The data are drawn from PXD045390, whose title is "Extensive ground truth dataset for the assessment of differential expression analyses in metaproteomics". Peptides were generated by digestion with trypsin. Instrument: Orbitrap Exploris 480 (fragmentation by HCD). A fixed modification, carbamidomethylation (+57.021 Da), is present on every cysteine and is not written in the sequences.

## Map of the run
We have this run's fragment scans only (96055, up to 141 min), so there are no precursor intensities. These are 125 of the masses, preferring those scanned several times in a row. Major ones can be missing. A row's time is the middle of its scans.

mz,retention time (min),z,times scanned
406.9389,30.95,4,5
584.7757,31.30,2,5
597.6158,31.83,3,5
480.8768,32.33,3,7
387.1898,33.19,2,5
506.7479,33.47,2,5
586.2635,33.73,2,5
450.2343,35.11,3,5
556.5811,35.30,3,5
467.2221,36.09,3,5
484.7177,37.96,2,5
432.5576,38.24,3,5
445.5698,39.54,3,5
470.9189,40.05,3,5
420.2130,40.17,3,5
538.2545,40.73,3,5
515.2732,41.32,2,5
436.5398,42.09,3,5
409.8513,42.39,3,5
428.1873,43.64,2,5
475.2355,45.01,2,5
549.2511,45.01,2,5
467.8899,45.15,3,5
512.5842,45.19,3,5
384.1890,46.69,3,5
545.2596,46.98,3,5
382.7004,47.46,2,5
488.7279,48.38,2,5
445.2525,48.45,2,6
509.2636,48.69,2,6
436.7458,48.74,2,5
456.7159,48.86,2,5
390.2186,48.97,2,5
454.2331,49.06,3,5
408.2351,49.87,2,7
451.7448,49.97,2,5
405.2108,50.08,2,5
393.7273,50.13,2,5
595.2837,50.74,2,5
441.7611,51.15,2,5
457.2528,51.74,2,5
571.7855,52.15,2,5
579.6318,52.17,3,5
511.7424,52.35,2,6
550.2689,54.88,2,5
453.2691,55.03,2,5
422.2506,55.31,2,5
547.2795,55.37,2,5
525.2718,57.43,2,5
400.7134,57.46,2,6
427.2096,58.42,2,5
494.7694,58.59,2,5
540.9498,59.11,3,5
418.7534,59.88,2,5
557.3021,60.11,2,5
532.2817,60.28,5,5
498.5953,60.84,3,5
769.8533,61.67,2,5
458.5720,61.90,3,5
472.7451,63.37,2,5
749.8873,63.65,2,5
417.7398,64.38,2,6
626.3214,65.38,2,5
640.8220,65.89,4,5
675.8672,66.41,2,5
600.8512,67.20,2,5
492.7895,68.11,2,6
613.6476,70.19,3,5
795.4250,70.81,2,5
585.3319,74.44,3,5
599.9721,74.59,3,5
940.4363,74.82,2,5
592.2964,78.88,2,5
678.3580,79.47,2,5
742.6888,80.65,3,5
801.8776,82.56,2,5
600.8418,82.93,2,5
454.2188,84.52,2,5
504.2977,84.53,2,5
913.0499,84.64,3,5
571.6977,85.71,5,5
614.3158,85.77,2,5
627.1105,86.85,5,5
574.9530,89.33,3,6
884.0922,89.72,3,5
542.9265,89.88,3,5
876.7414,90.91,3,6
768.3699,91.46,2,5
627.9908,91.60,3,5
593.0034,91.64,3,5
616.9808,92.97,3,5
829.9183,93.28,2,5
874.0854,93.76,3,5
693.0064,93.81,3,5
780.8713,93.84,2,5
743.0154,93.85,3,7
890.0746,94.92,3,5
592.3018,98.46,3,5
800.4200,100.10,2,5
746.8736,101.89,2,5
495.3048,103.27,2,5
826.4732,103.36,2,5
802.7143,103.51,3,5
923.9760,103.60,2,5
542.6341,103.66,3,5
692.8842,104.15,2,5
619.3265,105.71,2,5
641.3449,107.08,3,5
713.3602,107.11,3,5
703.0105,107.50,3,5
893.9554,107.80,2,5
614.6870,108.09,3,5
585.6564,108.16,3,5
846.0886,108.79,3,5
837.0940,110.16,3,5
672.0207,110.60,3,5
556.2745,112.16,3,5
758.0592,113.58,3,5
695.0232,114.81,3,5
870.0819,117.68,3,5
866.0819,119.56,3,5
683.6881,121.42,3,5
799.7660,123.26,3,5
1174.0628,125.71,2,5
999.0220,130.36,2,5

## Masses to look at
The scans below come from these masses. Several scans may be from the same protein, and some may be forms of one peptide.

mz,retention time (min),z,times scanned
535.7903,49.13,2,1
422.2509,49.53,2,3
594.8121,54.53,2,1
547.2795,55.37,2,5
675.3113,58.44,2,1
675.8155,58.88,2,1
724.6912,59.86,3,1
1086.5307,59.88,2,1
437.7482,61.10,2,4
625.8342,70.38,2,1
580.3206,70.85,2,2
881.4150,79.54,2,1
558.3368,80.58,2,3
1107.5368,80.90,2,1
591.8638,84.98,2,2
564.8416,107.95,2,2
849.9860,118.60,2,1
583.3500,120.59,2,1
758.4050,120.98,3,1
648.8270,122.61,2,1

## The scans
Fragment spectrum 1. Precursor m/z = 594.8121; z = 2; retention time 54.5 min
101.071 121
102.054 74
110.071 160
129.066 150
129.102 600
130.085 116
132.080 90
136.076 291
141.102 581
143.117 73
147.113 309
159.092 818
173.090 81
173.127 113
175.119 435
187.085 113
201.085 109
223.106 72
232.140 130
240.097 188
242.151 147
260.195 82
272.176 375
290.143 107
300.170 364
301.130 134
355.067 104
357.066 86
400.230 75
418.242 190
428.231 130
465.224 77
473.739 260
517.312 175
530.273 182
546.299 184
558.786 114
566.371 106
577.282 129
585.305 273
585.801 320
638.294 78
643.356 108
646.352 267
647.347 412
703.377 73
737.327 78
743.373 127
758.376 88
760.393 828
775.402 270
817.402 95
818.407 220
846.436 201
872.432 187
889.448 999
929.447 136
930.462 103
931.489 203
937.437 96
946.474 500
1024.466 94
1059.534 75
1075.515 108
Sequence: IWNQTSNIGR
Posterior probability: 0.99
Protein: CDP-diacylglycerol--glycerol-3-phosphate 3-phosphatidyltransferase (pgsA, Q1MIX9, Rhizobium johnstonii)
Assignments:
ion	m/z
y1	175.119
y2	232.140
y5	546.299
y6	647.347
y7	775.402
y8	889.448
b2	300.170
y7-NH3	758.376
a2	272.176
p-H2O++	585.801
imm Q	101.071
imm W	159.092
Looks chimeric with: AGLWNEVKDR/2 at m/z 594.31, with b2 129.066, b3 242.151, y2 290.143, y3 418.242, b4 428.231, y4 517.312, y5 646.352, y6 760.393, y7 946.474

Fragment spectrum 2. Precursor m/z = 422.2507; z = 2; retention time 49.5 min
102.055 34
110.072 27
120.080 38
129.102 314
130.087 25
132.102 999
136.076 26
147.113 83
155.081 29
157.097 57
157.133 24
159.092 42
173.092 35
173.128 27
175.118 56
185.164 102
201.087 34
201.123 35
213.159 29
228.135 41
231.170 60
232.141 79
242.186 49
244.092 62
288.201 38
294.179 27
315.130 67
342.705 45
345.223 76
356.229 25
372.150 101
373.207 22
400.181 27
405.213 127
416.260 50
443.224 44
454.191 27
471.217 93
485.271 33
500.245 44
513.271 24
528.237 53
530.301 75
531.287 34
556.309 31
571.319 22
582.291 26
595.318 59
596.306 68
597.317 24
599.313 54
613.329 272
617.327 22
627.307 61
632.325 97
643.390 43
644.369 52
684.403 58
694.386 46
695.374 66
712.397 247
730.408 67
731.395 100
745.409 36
Sequence: LKNEAGVL
Posterior probability: 0.95
Protein: Electron transfer flavoprotein subunit beta (etfB1, Q1MB77, Rhizobium johnstonii)
Assignments:
ion	m/z
y1	132.102
y2	231.170
y7	730.408
b2	242.186
b3	356.229
b4	485.271
b5	556.309
b6	613.329
b7	712.397
y2-H2O	213.159
b6-H2O	595.318
b6-NH3	596.306
b7-H2O	694.386
b7-NH3	695.374
a7	684.403
int(GV-CO)	129.102
int(GV)	157.097
int(EA-CO)	173.092
int(EA)	201.087
int(AGV)	228.135
int(NE)	244.092
int(NEA)	315.130
int(NEAG)	372.150
int(KNEA)	443.224
imm E	102.055

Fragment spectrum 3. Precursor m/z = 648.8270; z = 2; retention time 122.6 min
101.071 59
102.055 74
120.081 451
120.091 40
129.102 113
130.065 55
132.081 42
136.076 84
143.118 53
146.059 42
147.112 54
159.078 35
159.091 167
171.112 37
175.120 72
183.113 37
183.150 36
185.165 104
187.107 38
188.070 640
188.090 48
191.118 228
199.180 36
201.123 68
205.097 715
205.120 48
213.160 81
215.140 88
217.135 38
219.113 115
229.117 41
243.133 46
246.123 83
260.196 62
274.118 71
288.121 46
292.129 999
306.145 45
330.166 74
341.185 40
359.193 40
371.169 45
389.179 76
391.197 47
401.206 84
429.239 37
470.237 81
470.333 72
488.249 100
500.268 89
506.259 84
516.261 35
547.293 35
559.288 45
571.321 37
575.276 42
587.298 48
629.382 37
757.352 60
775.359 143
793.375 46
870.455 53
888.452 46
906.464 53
Sequence: AFSTVASEIVSW
Posterior probability: 0.99
Protein: ABC-type transport auxiliary lipoprotein component domain-containing protein (RL2658, Q1MFX7, Rhizobium johnstonii)
Assignments:
ion	m/z
y1	205.097
y2	292.129
y3	391.197
b2	219.113
b3	306.145
b5	506.259
b8	793.375
b9	906.464
y2-H2O	274.118
b4-H2O	389.179
b5-H2O	488.249
b6-H2O	559.288
b8-H2O	775.359
b9-H2O	888.452
a2	191.118
int(VA-CO)	143.118
int(AS)	159.078
int(VA)	171.112
int(TV-H2O)	183.113
int(IV-CO)	185.165
int(VS)	187.107
int(TV)	201.123
int(IV)	213.160
int(EI-CO)	215.140
int(EI)	243.133
int(ASE)	288.121
int(SEI)	330.166
int(STVA)	359.193
imm E	102.055
imm F	120.081
imm W	159.091

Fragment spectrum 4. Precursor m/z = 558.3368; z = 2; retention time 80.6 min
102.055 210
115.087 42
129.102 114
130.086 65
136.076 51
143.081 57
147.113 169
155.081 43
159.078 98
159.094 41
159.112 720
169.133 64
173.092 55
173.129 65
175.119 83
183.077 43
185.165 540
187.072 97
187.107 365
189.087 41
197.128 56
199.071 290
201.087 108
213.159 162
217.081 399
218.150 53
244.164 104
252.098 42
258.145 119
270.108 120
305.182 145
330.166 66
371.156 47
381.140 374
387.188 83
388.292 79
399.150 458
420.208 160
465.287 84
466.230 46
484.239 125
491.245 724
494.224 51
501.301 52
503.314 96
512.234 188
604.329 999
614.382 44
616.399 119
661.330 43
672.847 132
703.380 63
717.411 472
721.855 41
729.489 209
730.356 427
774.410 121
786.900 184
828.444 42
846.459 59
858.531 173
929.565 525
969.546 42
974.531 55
Sequence: SVAELIDKLK
Posterior probability: 0.95
Protein: Electron transfer flavoprotein subunit beta (etfB1, Q1MB77, Rhizobium johnstonii)
Assignments:
ion	m/z
y1	147.113
y3	388.292
y4	503.314
y5	616.399
y6	729.489
y7	858.531
y8	929.565
y8++	465.287
b2	187.107
b3	258.145
b4	387.188
y1-H2O	129.102
y1-NH3	130.086
a2	159.112
imm E	102.055

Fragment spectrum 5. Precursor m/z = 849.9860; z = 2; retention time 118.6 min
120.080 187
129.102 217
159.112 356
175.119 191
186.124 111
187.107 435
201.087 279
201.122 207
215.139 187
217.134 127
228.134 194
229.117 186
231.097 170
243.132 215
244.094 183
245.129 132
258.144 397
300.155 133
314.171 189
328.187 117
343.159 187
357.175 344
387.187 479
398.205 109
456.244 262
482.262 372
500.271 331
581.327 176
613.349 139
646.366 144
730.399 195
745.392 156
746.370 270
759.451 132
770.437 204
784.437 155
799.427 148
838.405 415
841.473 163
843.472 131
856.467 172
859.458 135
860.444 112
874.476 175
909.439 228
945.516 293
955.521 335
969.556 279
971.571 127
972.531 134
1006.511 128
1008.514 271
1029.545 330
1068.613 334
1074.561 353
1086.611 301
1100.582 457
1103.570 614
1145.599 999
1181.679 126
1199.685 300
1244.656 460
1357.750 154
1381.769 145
Relative to scan 4, this peptide measures about 583.30 Da heavier. Shared peaks include that scan's b2, b3 and b4. Shifted by that mass: that scan's y1 to 730.399 (y7 here), y3 to 971.571 (y9 here), y4 to 1086.611 (y10 here), y5 to 1199.685 (y11 here).
Sequence: SVAELIDKLKNEAGVL
Posterior probability: 0.99
Protein: Electron transfer flavoprotein subunit beta (etfB1, Q1MB77, Rhizobium johnstonii)
Assignments:
ion	m/z
y7	730.399
y9	971.571
y10	1086.611
y11	1199.685
b2	187.107
b3	258.144
b4	387.187
b5	500.271
b6	613.349
b8	856.467
b9	969.556
b15++	784.437
y10-H2O	1068.613
y11-H2O	1181.679
b5-H2O	482.262
a2	159.112
p-NH3++	841.473
int(AGV)	228.134
int(VAE)	300.155
int(AEL)	314.171
int(EAGV)	357.175

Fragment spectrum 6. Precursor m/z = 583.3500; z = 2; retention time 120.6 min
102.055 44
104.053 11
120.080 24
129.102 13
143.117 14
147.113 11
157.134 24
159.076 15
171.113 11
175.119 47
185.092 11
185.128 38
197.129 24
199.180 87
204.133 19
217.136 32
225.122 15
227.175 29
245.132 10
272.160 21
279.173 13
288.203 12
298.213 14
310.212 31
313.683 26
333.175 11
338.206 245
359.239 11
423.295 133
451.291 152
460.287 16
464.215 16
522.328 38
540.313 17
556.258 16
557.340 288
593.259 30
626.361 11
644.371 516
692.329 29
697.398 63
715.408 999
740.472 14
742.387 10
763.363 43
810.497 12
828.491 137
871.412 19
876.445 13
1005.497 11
Sequence: (pyro)-QILIASPTALR
Posterior probability: 0.99
Protein: ABC-type transport auxiliary lipoprotein component domain-containing protein (RL2658, Q1MFX7, Rhizobium johnstonii)
Assignments:
ion	m/z
y1	175.119
y2	288.203
y3	359.239
y4	460.287
y5	557.340
y5++	279.173
y6	644.371
y7	715.408
y8	828.491
b2	225.122
b3	338.206
b4	451.291
b5	522.328
y5-NH3	540.313
y6-H2O	626.361
y6-H2O++	313.683
y7-H2O	697.398
a2	197.129
a3	310.212
a4	423.295
int(IA-CO)	157.134
int(AS)	159.076
int(SP)	185.092
int(IA)	185.128
int(IL-CO)	199.180
int(IL)	227.175
int(IAS)	272.160
int(LIA)	298.213
Looks chimeric with: MIAPSLEEIAVEMEGK/3 at m/z 582.96, with y1 147.113, y2 204.133, b2 245.132, y3 333.175, y4 464.215, y5 593.259, y6 692.329, y7 763.363, y8 876.445, y9 1005.497

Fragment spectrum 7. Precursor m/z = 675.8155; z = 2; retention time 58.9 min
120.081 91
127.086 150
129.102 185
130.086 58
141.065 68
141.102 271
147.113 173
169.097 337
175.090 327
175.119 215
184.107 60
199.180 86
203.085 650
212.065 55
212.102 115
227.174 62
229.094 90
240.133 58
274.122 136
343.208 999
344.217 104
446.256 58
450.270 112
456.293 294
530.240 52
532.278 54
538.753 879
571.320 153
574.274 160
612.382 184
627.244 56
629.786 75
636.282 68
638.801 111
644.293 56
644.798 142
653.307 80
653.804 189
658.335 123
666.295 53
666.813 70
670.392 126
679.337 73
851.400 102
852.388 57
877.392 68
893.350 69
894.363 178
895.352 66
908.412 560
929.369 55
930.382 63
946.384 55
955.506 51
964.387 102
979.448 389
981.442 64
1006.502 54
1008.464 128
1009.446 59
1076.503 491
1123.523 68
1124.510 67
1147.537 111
Sequence: AMAPAGGDNDGFVK at M+1
Posterior probability: 0.99
Protein: ABC-type transport auxiliary lipoprotein component domain-containing protein (RL2658, Q1MFX7, Rhizobium johnstonii)
Assignments:
ion	m/z
y1	147.113
y4	450.270
y6	679.337
y9	908.412
y10	979.448
y11	1076.503
y11++	538.753
y12	1147.537
y12++	574.274
b2	203.085
b3	274.122
y1-H2O	129.102
y1-NH3	130.086
y11-NH3++	530.240
a2	175.090
int(AP-CO)	141.102
int(AP)	169.097
int(APA)	240.133
imm F	120.081

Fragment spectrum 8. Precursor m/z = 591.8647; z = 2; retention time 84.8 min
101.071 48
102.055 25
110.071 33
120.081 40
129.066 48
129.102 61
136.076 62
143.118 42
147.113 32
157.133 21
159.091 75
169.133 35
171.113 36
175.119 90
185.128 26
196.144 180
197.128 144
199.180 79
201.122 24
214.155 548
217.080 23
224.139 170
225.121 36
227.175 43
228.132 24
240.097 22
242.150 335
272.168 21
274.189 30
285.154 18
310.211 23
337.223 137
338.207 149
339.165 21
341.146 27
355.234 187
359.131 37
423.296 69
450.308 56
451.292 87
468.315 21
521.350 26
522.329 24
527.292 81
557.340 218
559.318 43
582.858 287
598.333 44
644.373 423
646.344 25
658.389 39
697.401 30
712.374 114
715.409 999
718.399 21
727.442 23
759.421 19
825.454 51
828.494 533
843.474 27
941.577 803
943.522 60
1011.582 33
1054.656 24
Against scan 6, the neutral mass is about 17.03 Da heavier. Shared peaks include that scan's y1, y5, y6, y7 and y8. Moved by the same mass: scan 6's b2 to 242.150, b3 to 355.234, b4 to 468.315.
Sequence: QILIASPTALR
Posterior probability: 0.99
Protein: ABC-type transport auxiliary lipoprotein component domain-containing protein (RL2658, Q1MFX7, Rhizobium johnstonii)
Assignments:
ion	m/z
y1	175.119
y5	557.340
y6	644.373
y7	715.409
y8	828.494
y9	941.577
y10	1054.656
b2	242.150
b3	355.234
b4	468.315
y7-H2O	697.401
b2-H2O	224.139
b2-NH3	225.121
b3-H2O	337.223
b3-NH3	338.207
b4-H2O	450.308
b4-NH3	451.292
b5-H2O	521.350
b5-NH3	522.329
a1	101.071
a2	214.155
p-H2O++	582.858
int(IA-CO)	157.133
int(IA)	185.128
int(IL-CO)	199.180
int(IL)	227.175
Looks chimeric with: DGWLNAPPGTR/2 at m/z 592.30, with y5 527.292, y6 598.333, y7 712.374, y8 825.454

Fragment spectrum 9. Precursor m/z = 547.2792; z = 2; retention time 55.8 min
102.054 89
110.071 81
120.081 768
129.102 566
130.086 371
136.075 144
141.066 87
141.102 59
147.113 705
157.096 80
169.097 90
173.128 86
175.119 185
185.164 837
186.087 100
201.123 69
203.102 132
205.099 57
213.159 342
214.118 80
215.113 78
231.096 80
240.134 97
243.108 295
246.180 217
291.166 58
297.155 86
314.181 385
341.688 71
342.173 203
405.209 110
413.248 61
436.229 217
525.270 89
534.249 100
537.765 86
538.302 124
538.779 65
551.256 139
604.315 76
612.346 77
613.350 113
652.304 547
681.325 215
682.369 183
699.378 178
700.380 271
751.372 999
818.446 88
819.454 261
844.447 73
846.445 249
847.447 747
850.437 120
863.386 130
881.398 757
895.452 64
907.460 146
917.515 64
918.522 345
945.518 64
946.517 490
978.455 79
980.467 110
Sequence: LVEAFENSGK
Posterior probability: 0.99
Protein: ABC-type transport auxiliary lipoprotein component domain-containing protein (RL2658, Q1MFX7, Rhizobium johnstonii)
Assignments:
ion	m/z
y1	147.113
y3	291.166
y4	405.209
y5	534.249
y6	681.325
y8	881.398
y9	980.467
b2	213.159
y1-H2O	129.102
y1-NH3	130.086
y8-H2O	863.386
a2	185.164
imm E	102.054
imm F	120.081
Looks chimeric with: RNEVISFVK/2 at m/z 546.31, with y2 246.180, b5 612.346, b6 699.378, b7 846.445, b8 945.518

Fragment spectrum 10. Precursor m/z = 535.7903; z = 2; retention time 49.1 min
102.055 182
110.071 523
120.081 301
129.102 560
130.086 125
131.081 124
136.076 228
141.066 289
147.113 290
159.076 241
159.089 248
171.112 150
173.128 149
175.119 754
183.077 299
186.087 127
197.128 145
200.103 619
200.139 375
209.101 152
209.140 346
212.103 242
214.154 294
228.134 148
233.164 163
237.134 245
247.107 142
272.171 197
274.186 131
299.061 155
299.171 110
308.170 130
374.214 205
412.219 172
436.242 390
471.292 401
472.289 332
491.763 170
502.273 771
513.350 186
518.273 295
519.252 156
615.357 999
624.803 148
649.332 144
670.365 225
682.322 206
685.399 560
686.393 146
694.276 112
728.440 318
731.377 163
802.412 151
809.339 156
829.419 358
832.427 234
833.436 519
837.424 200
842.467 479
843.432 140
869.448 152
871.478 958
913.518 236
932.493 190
Sequence: AQWGDKLPR
Posterior probability: 0.99
Protein: ABC-type transport auxiliary lipoprotein component domain-containing protein (RL2658, Q1MFX7, Rhizobium johnstonii)
Assignments:
ion	m/z
y1	175.119
y2	272.171
y4	513.350
y6	685.399
y7	871.478
y7++	436.242
b2	200.103
y8-NH3++	491.763
b2-NH3	183.077
imm W	159.089
Looks chimeric with: GTANLIQAQR/2 at m/z 536.30, with b2 159.076, y3 374.214, y4 502.273, y5 615.357, y6 728.440, y8 913.518

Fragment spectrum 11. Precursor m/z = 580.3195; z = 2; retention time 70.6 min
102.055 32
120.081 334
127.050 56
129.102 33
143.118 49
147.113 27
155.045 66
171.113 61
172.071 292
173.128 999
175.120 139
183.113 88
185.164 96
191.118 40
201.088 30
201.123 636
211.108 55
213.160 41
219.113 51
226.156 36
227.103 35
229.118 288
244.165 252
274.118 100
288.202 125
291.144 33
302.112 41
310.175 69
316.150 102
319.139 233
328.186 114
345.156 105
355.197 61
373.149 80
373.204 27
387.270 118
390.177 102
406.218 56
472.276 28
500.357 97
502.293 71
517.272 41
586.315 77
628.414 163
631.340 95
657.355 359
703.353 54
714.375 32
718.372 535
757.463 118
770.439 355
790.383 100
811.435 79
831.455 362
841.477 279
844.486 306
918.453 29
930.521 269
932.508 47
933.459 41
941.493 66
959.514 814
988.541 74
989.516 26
Sequence: SLDSEQIVIR
Posterior probability: 0.99
Protein: ABC-type transport auxiliary lipoprotein component domain-containing protein (RL2658, Q1MFX7, Rhizobium johnstonii)
Assignments:
ion	m/z
y1	175.120
y2	288.202
y3	387.270
y4	500.357
y5	628.414
y6	757.463
y7	844.486
y8	959.514
b2	201.123
b3	316.150
y8-H2O	941.493
b2-H2O	183.113
a2	173.128
imm E	102.055
Looks chimeric with: GNFAIANVEPK/2 at m/z 580.31, with y1 147.113, b2 172.071, y2 244.165, b3 319.139, y3 373.204, b4 390.177, y4 472.276, y5 586.315, y6 657.355, y7 770.439, y8 841.477, y9 988.541

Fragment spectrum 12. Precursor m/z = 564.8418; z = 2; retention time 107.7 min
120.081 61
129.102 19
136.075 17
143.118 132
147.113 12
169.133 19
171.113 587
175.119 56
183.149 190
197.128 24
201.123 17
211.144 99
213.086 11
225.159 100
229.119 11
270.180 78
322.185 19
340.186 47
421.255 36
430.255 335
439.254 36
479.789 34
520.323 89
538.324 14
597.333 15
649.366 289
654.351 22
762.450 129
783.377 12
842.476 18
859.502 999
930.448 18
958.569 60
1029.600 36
Sequence: VAVPIEVVFR
Posterior probability: 0.99
Protein: Transmembrane transporter protein (RL3303, Q1ME37, Rhizobium johnstonii)
Assignments:
ion	m/z
y1	175.119
y2	322.185
y3	421.255
y4	520.323
y5	649.366
y6	762.450
y7	859.502
y7++	430.255
y8	958.569
y8++	479.789
y9	1029.600
b2	171.113
b3	270.180
y7-NH3	842.476
a2	143.118
int(VP-CO)	169.133
int(PI-CO)	183.149
int(VP)	197.128
int(EV-CO)	201.123
int(PI)	211.144
int(EV)	229.119
int(PIE)	340.186
int(VPIE)	439.254
int(PIEVV)	538.324
imm F	120.081

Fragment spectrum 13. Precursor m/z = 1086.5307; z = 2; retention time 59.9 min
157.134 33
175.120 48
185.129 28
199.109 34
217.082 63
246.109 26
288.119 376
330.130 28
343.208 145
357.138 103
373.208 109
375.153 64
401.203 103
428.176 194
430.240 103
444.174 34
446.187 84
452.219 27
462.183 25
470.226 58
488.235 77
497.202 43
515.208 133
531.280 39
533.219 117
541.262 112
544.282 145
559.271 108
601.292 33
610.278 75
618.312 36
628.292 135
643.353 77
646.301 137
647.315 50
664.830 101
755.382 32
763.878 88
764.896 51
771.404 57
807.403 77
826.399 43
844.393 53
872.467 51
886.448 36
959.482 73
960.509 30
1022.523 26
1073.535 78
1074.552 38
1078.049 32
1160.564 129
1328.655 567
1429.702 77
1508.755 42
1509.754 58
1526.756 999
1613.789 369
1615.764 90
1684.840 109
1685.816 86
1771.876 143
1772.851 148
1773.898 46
Sequence: TDAISASPTPASNSTQVNSPAR
Posterior probability: 0.99
Protein: Transmembrane transporter protein (RL3303, Q1ME37, Rhizobium johnstonii)
Assignments:
ion	m/z
y1	175.120
y3	343.208
y4	430.240
y5	544.282
y6	643.353
y7	771.404
y8	872.467
y9	959.482
y10	1073.535
y11	1160.564
y13	1328.655
y13++	664.830
y14	1429.702
y15	1526.756
y15++	763.878
y16	1613.789
y16++	807.403
y17	1684.840
y18	1771.876
b2	217.082
b3	288.119
b4	401.203
b5	488.235
b6	559.271
b7	646.301
b9	844.393
y15-H2O	1508.755
b5-H2O	470.226
b6-H2O	541.262
b7-H2O	628.292
b9-H2O	826.399
a4	373.208
a6	531.280
a7	618.312
int(AI-CO)	157.134
int(AI)	185.129
int(PT)	199.109
int(SAS)	246.109
y15-H2O iso1	1509.754

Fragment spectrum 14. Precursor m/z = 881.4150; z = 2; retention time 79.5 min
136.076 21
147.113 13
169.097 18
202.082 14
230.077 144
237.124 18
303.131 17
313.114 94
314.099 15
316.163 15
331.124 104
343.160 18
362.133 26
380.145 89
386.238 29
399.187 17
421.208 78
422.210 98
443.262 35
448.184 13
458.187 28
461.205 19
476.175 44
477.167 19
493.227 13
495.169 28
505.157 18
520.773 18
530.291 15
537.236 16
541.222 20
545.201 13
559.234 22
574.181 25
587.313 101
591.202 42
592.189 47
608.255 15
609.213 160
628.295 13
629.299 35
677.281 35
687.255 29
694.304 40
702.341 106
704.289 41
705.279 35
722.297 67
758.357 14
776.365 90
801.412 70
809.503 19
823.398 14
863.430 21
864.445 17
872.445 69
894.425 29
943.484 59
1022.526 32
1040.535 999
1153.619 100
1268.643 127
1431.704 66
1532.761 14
Sequence: NDTYDLPAAVDGSGPAAK
Posterior probability: 0.99
Protein: ABC-type transport auxiliary lipoprotein component domain-containing protein (RL2658, Q1MFX7, Rhizobium johnstonii)
Assignments:
ion	m/z
y1	147.113
y4	386.238
y5	443.262
y6	530.291
y7	587.313
y8	702.341
y9	801.412
y10	872.445
y11	943.484
y12	1040.535
y12++	520.773
y13	1153.619
y14	1268.643
y15	1431.704
y16	1532.761
b2	230.077
b3	331.124
b5	609.213
b6	722.297
y12-H2O	1022.526
b3-H2O	313.114
b3-NH3	314.099
b4-H2O	476.175
b4-NH3	477.167
b5-H2O	591.202
b5-NH3	592.189
b6-H2O	704.289
b6-NH3	705.279
a2	202.082
a3	303.131
a6	694.304
int(PA)	169.097
int(AVDG)	343.160
int(DTY-H2O)	362.133
int(DTY)	380.145
int(TYDL)	493.227
int(DTYD)	495.169
imm Y	136.076

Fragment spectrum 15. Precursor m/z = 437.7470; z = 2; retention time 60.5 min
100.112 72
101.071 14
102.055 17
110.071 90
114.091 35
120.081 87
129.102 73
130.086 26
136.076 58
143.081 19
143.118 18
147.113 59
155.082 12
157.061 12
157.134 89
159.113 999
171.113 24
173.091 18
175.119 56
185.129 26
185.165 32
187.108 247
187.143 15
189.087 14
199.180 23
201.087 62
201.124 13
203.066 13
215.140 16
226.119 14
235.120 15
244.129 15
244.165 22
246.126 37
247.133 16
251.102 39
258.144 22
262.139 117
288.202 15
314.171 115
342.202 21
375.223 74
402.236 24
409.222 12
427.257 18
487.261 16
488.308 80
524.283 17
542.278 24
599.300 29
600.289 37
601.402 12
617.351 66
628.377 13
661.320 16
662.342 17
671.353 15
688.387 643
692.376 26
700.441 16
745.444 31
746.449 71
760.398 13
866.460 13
Against scan 4, the neutral mass is about 241.18 Da lighter. The peaks in common include that scan's b2, b3 and y1. Shifted by that mass: scan 4's y4 to 262.139 (y2 here), y5 to 375.223 (y3 here), y6 to 488.308 (y4 here), y7 to 617.351 (y5 here), y8 to 688.387 (y6 here).
Sequence: SVAELIDK
Posterior probability: 0.95
Protein: Electron transfer flavoprotein subunit beta (etfB1, Q1MB77, Rhizobium johnstonii)
Assignments:
ion	m/z
y1	147.113
y2	262.139
y3	375.223
y4	488.308
y5	617.351
y6	688.387
b2	187.108
b3	258.144
y1-H2O	129.102
y1-NH3	130.086
y2-H2O	244.129
a2	159.113
int(VA-CO)	143.118
int(VA)	171.113
int(AE-CO)	173.091
int(AE)	201.087
int(AEL)	314.171
int(LID)	342.202
int(AELI)	427.257
imm E	102.055

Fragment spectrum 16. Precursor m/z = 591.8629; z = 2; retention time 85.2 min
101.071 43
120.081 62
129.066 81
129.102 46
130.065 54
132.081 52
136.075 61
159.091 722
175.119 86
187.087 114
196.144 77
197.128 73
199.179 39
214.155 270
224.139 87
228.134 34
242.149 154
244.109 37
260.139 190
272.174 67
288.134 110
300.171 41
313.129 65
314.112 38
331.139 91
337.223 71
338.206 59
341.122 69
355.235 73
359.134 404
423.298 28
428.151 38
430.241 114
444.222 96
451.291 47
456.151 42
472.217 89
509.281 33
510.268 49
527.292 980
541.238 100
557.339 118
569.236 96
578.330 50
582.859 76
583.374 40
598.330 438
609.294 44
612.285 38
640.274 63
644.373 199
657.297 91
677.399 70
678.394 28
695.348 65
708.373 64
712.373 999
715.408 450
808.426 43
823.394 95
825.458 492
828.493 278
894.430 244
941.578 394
The same precursor as scan 8 and at about the same time. The peaks in common include scan 8's b2, b3, y1, y5, y6, y7, y8 and y9.
Sequence: QILIASPTALR
Posterior probability: 0.99
Protein: ABC-type transport auxiliary lipoprotein component domain-containing protein (RL2658, Q1MFX7, Rhizobium johnstonii)
Assignments:
ion	m/z
y1	175.119
y5	557.339
y6	644.373
y7	715.408
y8	828.493
y9	941.578
b2	242.149
b3	355.235
b2-H2O	224.139
b3-H2O	337.223
b3-NH3	338.206
b4-NH3	451.291
a1	101.071
a2	214.155
p-H2O++	582.859
Looks chimeric with: DGWLNAPPGTR/2 at m/z 592.30, with b3 359.134, y4 430.241, b4 472.217, y5 527.292, y6 598.330, b6 657.297, y7 712.373, y8 825.458

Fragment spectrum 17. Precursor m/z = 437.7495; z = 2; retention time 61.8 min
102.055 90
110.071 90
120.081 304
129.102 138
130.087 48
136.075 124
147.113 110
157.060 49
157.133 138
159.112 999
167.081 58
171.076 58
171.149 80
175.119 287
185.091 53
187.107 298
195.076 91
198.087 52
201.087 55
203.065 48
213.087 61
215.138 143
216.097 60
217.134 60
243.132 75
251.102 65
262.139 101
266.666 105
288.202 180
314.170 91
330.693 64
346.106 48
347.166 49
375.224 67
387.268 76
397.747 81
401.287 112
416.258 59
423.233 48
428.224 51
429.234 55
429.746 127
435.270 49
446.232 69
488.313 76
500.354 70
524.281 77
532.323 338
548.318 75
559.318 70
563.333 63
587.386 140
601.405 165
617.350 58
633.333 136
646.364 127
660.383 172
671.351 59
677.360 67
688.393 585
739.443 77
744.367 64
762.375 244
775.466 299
The same precursor as scan 15. Recurring here: scan 15's b2, y1, y2, y3, y5 and y6.
Sequence: SVAELIDK
Posterior probability: 0.90
Protein: Electron transfer flavoprotein subunit beta (etfB1, Q1MB77, Rhizobium johnstonii)
Assignments:
ion	m/z
y1	147.113
y2	262.139
y3	375.224
y5	617.350
y6	688.393
b2	187.107
y1-H2O	129.102
y1-NH3	130.087
a2	159.112
p-NH3++	429.234
int(AEL)	314.170
imm E	102.055

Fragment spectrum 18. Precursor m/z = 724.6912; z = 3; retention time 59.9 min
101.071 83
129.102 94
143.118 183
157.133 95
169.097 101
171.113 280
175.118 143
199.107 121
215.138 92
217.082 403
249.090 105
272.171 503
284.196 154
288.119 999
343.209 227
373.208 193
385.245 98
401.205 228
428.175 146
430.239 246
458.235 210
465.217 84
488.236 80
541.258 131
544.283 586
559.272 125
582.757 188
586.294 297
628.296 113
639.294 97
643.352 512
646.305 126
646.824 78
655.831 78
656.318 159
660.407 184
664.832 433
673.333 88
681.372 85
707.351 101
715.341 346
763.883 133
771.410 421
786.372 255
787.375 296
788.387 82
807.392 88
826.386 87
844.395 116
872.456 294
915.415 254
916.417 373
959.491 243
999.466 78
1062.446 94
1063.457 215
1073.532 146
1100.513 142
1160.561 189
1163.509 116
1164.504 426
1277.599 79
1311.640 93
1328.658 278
The same neutral mass as scan 13, in a different charge state and at about the same time. The peaks in common include that scan's y8, y9, y10, y11, y13, y13++, y15++ and y16++.
Sequence: TDAISASPTPASNSTQVNSPAR
Posterior probability: 0.99
Protein: Transmembrane transporter protein (RL3303, Q1ME37, Rhizobium johnstonii)
Assignments:
ion	m/z
y1	175.118
y3	343.209
y4	430.239
y5	544.283
y6	643.352
y7	771.410
y8	872.456
y9	959.491
y10	1073.532
y11	1160.561
y13	1328.658
y13++	664.832
y15++	763.883
y16++	807.392
b2	217.082
b3	288.119
b4	401.205
b5	488.236
b6	559.272
b7	646.305
b9	844.395
y13-NH3	1311.640
y13-H2O++	655.831
y13-NH3++	656.318
b6-H2O	541.258
b7-H2O	628.296
b9-H2O	826.386
a4	373.208
int(PA)	169.097
int(PT)	199.107
imm Q	101.071
Looks chimeric with: GIITM(ox)EAEGAGEPR/2 at m/z 723.85, with b2 171.113, y2 272.171, b3 284.196, b4 385.245, y4 458.235, y6 586.294, y7 715.341, y8 786.372, y9 915.415, y10 1062.446

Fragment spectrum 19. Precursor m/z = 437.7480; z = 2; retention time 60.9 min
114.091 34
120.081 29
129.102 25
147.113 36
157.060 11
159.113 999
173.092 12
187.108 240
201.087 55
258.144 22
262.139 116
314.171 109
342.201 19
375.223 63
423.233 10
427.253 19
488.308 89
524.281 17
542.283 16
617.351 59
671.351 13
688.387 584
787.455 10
Same precursor as scan 15 and at about the same time. The peaks in common include that scan's b2, b3, y1, y2, y3, y4, y5 and y6.
Sequence: SVAELIDK
Posterior probability: 0.98
Protein: Electron transfer flavoprotein subunit beta (etfB1, Q1MB77, Rhizobium johnstonii)
Assignments:
ion	m/z
y1	147.113
y2	262.139
y3	375.223
y4	488.308
y5	617.351
y6	688.387
y7	787.455
b2	187.108
b3	258.144
y1-H2O	129.102
a2	159.113
int(AE-CO)	173.092
int(AE)	201.087
int(AEL)	314.171
int(LID)	342.201
int(AELI)	427.253

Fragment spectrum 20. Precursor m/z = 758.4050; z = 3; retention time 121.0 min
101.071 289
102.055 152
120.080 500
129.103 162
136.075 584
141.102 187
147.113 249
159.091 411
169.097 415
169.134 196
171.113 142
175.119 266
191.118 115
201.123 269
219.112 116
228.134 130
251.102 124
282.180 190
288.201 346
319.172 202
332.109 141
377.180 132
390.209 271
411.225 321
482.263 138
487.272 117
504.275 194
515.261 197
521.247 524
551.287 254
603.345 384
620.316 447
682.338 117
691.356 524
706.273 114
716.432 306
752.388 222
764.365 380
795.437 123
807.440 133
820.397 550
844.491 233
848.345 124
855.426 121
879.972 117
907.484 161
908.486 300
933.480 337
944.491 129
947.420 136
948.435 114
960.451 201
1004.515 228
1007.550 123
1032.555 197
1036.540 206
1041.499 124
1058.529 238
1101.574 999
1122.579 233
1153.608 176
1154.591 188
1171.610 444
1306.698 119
Sequence: LGGVGMPGQGLAIDYQIVTDIR
Posterior probability: 0.99
Protein: ABC-type transport auxiliary lipoprotein component domain-containing protein (RL2658, Q1MFX7, Rhizobium johnstonii)
Assignments:
ion	m/z
y1	175.119
y2	288.201
y4	504.275
y5	603.345
y6	716.432
y7	844.491
y8	1007.550
y9	1122.579
y11	1306.698
y16++	879.972
b2	171.113
b3	228.134
b6	515.261
a6	487.272
imm Q	101.071
imm Y	136.075
Looks chimeric with: AFGTPLGQTANIPALEAVMASGR/3 at m/z 758.06, with b2 219.112, y3 319.172, b4 377.180, y4 390.209, y5 521.247, y6 620.316, y7 691.356, y8 820.397, y9 933.480, y10 1004.515, b11 1058.529, y11 1101.574, b12 1171.610

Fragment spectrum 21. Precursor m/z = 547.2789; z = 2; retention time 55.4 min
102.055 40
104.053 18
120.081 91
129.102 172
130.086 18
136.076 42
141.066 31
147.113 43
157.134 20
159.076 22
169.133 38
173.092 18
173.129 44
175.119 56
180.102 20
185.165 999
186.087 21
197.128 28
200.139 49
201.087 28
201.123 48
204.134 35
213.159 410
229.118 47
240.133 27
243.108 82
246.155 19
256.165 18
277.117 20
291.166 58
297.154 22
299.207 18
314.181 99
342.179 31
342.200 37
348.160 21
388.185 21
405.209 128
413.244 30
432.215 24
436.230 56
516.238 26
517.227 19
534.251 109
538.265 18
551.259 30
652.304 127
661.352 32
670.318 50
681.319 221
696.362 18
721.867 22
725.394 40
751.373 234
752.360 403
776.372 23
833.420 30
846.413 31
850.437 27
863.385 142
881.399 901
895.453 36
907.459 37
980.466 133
The same precursor as scan 9 and at about the same time. The peaks in common include scan 9's b2, y1, y3, y4, y5, y6, y8 and y9.
Sequence: LVEAFENSGK
Posterior probability: 0.99
Protein: ABC-type transport auxiliary lipoprotein component domain-containing protein (RL2658, Q1MFX7, Rhizobium johnstonii)
Assignments:
ion	m/z
y1	147.113
y2	204.134
y3	291.166
y4	405.209
y5	534.251
y6	681.319
y7	752.360
y8	881.399
y9	980.466
b2	213.159
b3	342.200
y1-H2O	129.102
y1-NH3	130.086
y4-NH3	388.185
y5-H2O	516.238
y5-NH3	517.227
y8-H2O	863.385
a2	185.165
int(EA-CO)	173.092
int(EA)	201.087
int(VE-CO)	201.123
int(VE)	229.118
int(FE)	277.117
imm E	102.055
imm F	120.081

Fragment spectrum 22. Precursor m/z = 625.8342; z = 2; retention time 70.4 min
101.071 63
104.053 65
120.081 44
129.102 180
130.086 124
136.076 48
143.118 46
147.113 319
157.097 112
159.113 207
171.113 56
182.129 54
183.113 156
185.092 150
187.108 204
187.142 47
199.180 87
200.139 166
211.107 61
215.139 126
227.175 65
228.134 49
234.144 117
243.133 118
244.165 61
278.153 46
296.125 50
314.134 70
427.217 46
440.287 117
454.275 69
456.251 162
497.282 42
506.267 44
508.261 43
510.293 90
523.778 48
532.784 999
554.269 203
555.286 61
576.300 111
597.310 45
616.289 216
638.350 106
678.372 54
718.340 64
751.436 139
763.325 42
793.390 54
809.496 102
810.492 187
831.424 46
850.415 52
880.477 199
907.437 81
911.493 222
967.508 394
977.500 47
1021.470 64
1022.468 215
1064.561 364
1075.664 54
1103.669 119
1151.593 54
Sequence: VSPSEIQYLSK
Posterior probability: 0.99
Protein: ABC-type transport auxiliary lipoprotein component domain-containing protein (RL2658, Q1MFX7, Rhizobium johnstonii)
Assignments:
ion	m/z
y1	147.113
y2	234.144
y4	510.293
y5	638.350
y6	751.436
y7	880.477
y8	967.508
y9	1064.561
y9++	532.784
y10	1151.593
y10++	576.300
b2	187.108
y1-H2O	129.102
y1-NH3	130.086
y9-H2O++	523.778
a2	159.113
int(SP-CO)	157.097
int(SP)	185.092
int(EI-CO)	215.139
int(EI)	243.133
int(PSE-H2O)	296.125
int(PSE)	314.134
int(PSEI)	427.217
int(PSEIQY)	718.340
imm Q	101.071
imm Y	136.076

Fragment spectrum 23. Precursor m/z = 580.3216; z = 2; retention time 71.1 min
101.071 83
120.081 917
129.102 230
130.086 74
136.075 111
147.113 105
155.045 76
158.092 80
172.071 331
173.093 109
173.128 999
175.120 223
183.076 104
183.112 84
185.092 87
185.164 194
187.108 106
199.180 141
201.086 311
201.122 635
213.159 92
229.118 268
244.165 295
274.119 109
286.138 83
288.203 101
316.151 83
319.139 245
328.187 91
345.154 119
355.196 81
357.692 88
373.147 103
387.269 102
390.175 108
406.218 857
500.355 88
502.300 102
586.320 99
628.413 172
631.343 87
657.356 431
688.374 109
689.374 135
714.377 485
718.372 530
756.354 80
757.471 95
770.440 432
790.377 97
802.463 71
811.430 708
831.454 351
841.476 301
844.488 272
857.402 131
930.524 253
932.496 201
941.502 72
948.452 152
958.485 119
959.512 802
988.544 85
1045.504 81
Same precursor as scan 11 and at about the same time. Recurring here: that scan's y1, y2, y3, y4, y5, y6, y7 and y8.
Sequence: SLDSEQIVIR
Posterior probability: 0.99
Protein: ABC-type transport auxiliary lipoprotein component domain-containing protein (RL2658, Q1MFX7, Rhizobium johnstonii)
Assignments:
ion	m/z
y1	175.120
y2	288.203
y3	387.269
y4	500.355
y5	628.413
y6	757.471
y7	844.488
y8	959.512
b2	201.122
b3	316.151
y1-NH3	158.092
y8-H2O	941.502
b2-H2O	183.112
b7-NH3	756.354
a2	173.128
imm Q	101.071
Looks chimeric with: EVVISEEVVR/2 at m/z 579.82, with b2 229.118, b3 328.187, y4 502.300, y5 631.343, y6 718.372, y7 831.454, y8 930.524

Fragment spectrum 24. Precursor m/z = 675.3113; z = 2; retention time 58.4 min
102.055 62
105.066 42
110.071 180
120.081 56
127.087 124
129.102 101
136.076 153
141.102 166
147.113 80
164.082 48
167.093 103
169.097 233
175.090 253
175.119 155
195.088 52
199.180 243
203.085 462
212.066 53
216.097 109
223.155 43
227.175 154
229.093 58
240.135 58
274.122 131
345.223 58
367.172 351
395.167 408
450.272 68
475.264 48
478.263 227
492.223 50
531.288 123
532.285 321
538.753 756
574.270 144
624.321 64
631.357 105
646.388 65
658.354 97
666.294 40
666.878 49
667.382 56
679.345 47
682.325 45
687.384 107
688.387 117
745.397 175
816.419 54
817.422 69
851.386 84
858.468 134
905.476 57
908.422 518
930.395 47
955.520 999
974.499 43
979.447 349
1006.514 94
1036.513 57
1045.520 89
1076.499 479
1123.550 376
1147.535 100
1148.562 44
Sequence: AMAPAGGDNDGFVK
Posterior probability: 0.99
Protein: ABC-type transport auxiliary lipoprotein component domain-containing protein (RL2658, Q1MFX7, Rhizobium johnstonii)
Assignments:
ion	m/z
y1	147.113
y4	450.272
y6	679.345
y8	851.386
y10	979.447
y11	1076.499
y11++	538.753
y12	1147.535
y12++	574.270
b2	203.085
b3	274.122
y1-H2O	129.102
a2	175.090
int(APA)	240.135
imm F	120.081
Looks chimeric with: ILSQYNVGAQTR/2 at m/z 675.36, with y1 175.119, b2 227.175, y4 475.264, y5 532.285, y7 745.397, y9 1036.513, y10 1123.550

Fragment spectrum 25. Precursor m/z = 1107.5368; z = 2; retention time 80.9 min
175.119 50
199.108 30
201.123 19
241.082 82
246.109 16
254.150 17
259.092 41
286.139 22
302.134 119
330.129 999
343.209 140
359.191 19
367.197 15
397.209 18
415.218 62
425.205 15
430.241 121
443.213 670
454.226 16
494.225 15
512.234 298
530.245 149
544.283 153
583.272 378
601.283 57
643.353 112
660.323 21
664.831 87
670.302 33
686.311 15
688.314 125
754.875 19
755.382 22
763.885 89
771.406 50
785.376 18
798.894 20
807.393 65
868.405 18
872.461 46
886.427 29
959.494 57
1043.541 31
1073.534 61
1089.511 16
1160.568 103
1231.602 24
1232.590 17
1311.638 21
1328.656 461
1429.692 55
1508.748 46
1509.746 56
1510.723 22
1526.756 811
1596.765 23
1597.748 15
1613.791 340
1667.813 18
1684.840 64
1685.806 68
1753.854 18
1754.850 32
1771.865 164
Against scan 18, the neutral mass is about 42.01 Da heavier. The peaks in common include that scan's y8, y9, y10, y11, y13, y13++, y15++ and y16++. Moved by the same mass: scan 18's b2 to 259.092, b3 to 330.129, b4 to 443.213, b5 to 530.245, b6 to 601.283.
Sequence: (ac)-TDAISASPTPASNSTQVNSPAR
Posterior probability: 0.99
Protein: Transmembrane transporter protein (RL3303, Q1ME37, Rhizobium johnstonii)
Assignments:
ion	m/z
y1	175.119
y3	343.209
y4	430.241
y5	544.283
y6	643.353
y7	771.406
y8	872.461
y9	959.494
y10	1073.534
y11	1160.568
y12	1231.602
y13	1328.656
y13++	664.831
y14	1429.692
y15	1526.756
y15++	763.885
y16	1613.791
y16++	807.393
y18	1771.865
b2	259.092
b3	330.129
b4	443.213
b5	530.245
b6	601.283
b7	688.314
y13-NH3	1311.638
y15-H2O	1508.748
y15-H2O++	754.875
y16-NH3	1596.765
y17-NH3	1667.813
y18-H2O	1753.854
b2-H2O	241.082
b4-H2O	425.205
b5-H2O	512.234
b6-H2O	583.272
b7-H2O	670.302
b9-H2O	868.405
a3	302.134
a4	415.218
a7	660.323
int(PT)	199.108
int(IS)	201.123
int(SAS)	246.109
int(SPT)	286.139
int(ISAS)	359.191
int(PTPA)	367.197
int(PTPAS)	454.226
y15-H2O++ iso1	755.382
y15-H2O iso1	1509.746
y18-H2O iso1	1754.850

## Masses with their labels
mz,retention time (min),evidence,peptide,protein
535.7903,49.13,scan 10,AQWGDKLPR,ABC-type transport auxiliary lipoprotein component domain-containing protein (Q1MFX7)
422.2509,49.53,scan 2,LKNEAGVL,etfB1
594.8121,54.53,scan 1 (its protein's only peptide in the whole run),IWNQTSNIGR,pgsA (rests on one peptide)
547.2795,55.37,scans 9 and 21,LVEAFENSGK,ABC-type transport auxiliary lipoprotein component domain-containing protein (Q1MFX7)
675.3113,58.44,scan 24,AMAPAGGDNDGFVK,ABC-type transport auxiliary lipoprotein component domain-containing protein (Q1MFX7)
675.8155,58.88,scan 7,AMAPAGGDNDGFVK at M+1,ABC-type transport auxiliary lipoprotein component domain-containing protein (Q1MFX7)
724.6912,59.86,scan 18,TDAISASPTPASNSTQVNSPAR,Transmembrane transporter protein (Q1ME37)
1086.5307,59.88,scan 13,TDAISASPTPASNSTQVNSPAR,Transmembrane transporter protein (Q1ME37)
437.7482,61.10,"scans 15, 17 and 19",SVAELIDK,etfB1
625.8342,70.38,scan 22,VSPSEIQYLSK,ABC-type transport auxiliary lipoprotein component domain-containing protein (Q1MFX7)
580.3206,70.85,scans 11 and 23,SLDSEQIVIR,ABC-type transport auxiliary lipoprotein component domain-containing protein (Q1MFX7)
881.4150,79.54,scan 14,NDTYDLPAAVDGSGPAAK,ABC-type transport auxiliary lipoprotein component domain-containing protein (Q1MFX7)
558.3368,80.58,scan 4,SVAELIDKLK,etfB1
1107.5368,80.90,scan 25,(ac)-TDAISASPTPASNSTQVNSPAR,Transmembrane transporter protein (Q1ME37)
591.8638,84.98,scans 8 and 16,QILIASPTALR,ABC-type transport auxiliary lipoprotein component domain-containing protein (Q1MFX7)
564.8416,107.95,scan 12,VAVPIEVVFR,Transmembrane transporter protein (Q1ME37)
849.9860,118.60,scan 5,SVAELIDKLKNEAGVL,etfB1
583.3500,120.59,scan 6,(pyro)-QILIASPTALR,ABC-type transport auxiliary lipoprotein component domain-containing protein (Q1MFX7)
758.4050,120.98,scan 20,LGGVGMPGQGLAIDYQIVTDIR,ABC-type transport auxiliary lipoprotein component domain-containing protein (Q1MFX7)
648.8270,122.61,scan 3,AFSTVASEIVSW,ABC-type transport auxiliary lipoprotein component domain-containing protein (Q1MFX7)

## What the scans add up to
- Scans 2, 4, 5, 15, 17 and 19: 4 peptides of Electron transfer flavoprotein subunit beta (etfB1, Q1MB77, Rhizobium johnstonii). These scans cover residues 234-249 of its 249 residues.
- Scans 3, 6, 7, 8, 9, 10, 11, 14, 16, 20, 21, 22, 23 and 24: 9 peptides of ABC-type transport auxiliary lipoprotein component domain-containing protein (RL2658, Q1MFX7, Rhizobium johnstonii). These scans cover residues 36-53, 56-96, 102-133, 169-182 and 187-198 of its 203 residues.
- Scans 12, 13, 18 and 25: 2 peptides of Transmembrane transporter protein (RL3303, Q1ME37, Rhizobium johnstonii). These scans cover residues 4-25 and 238-247 of its 439 residues.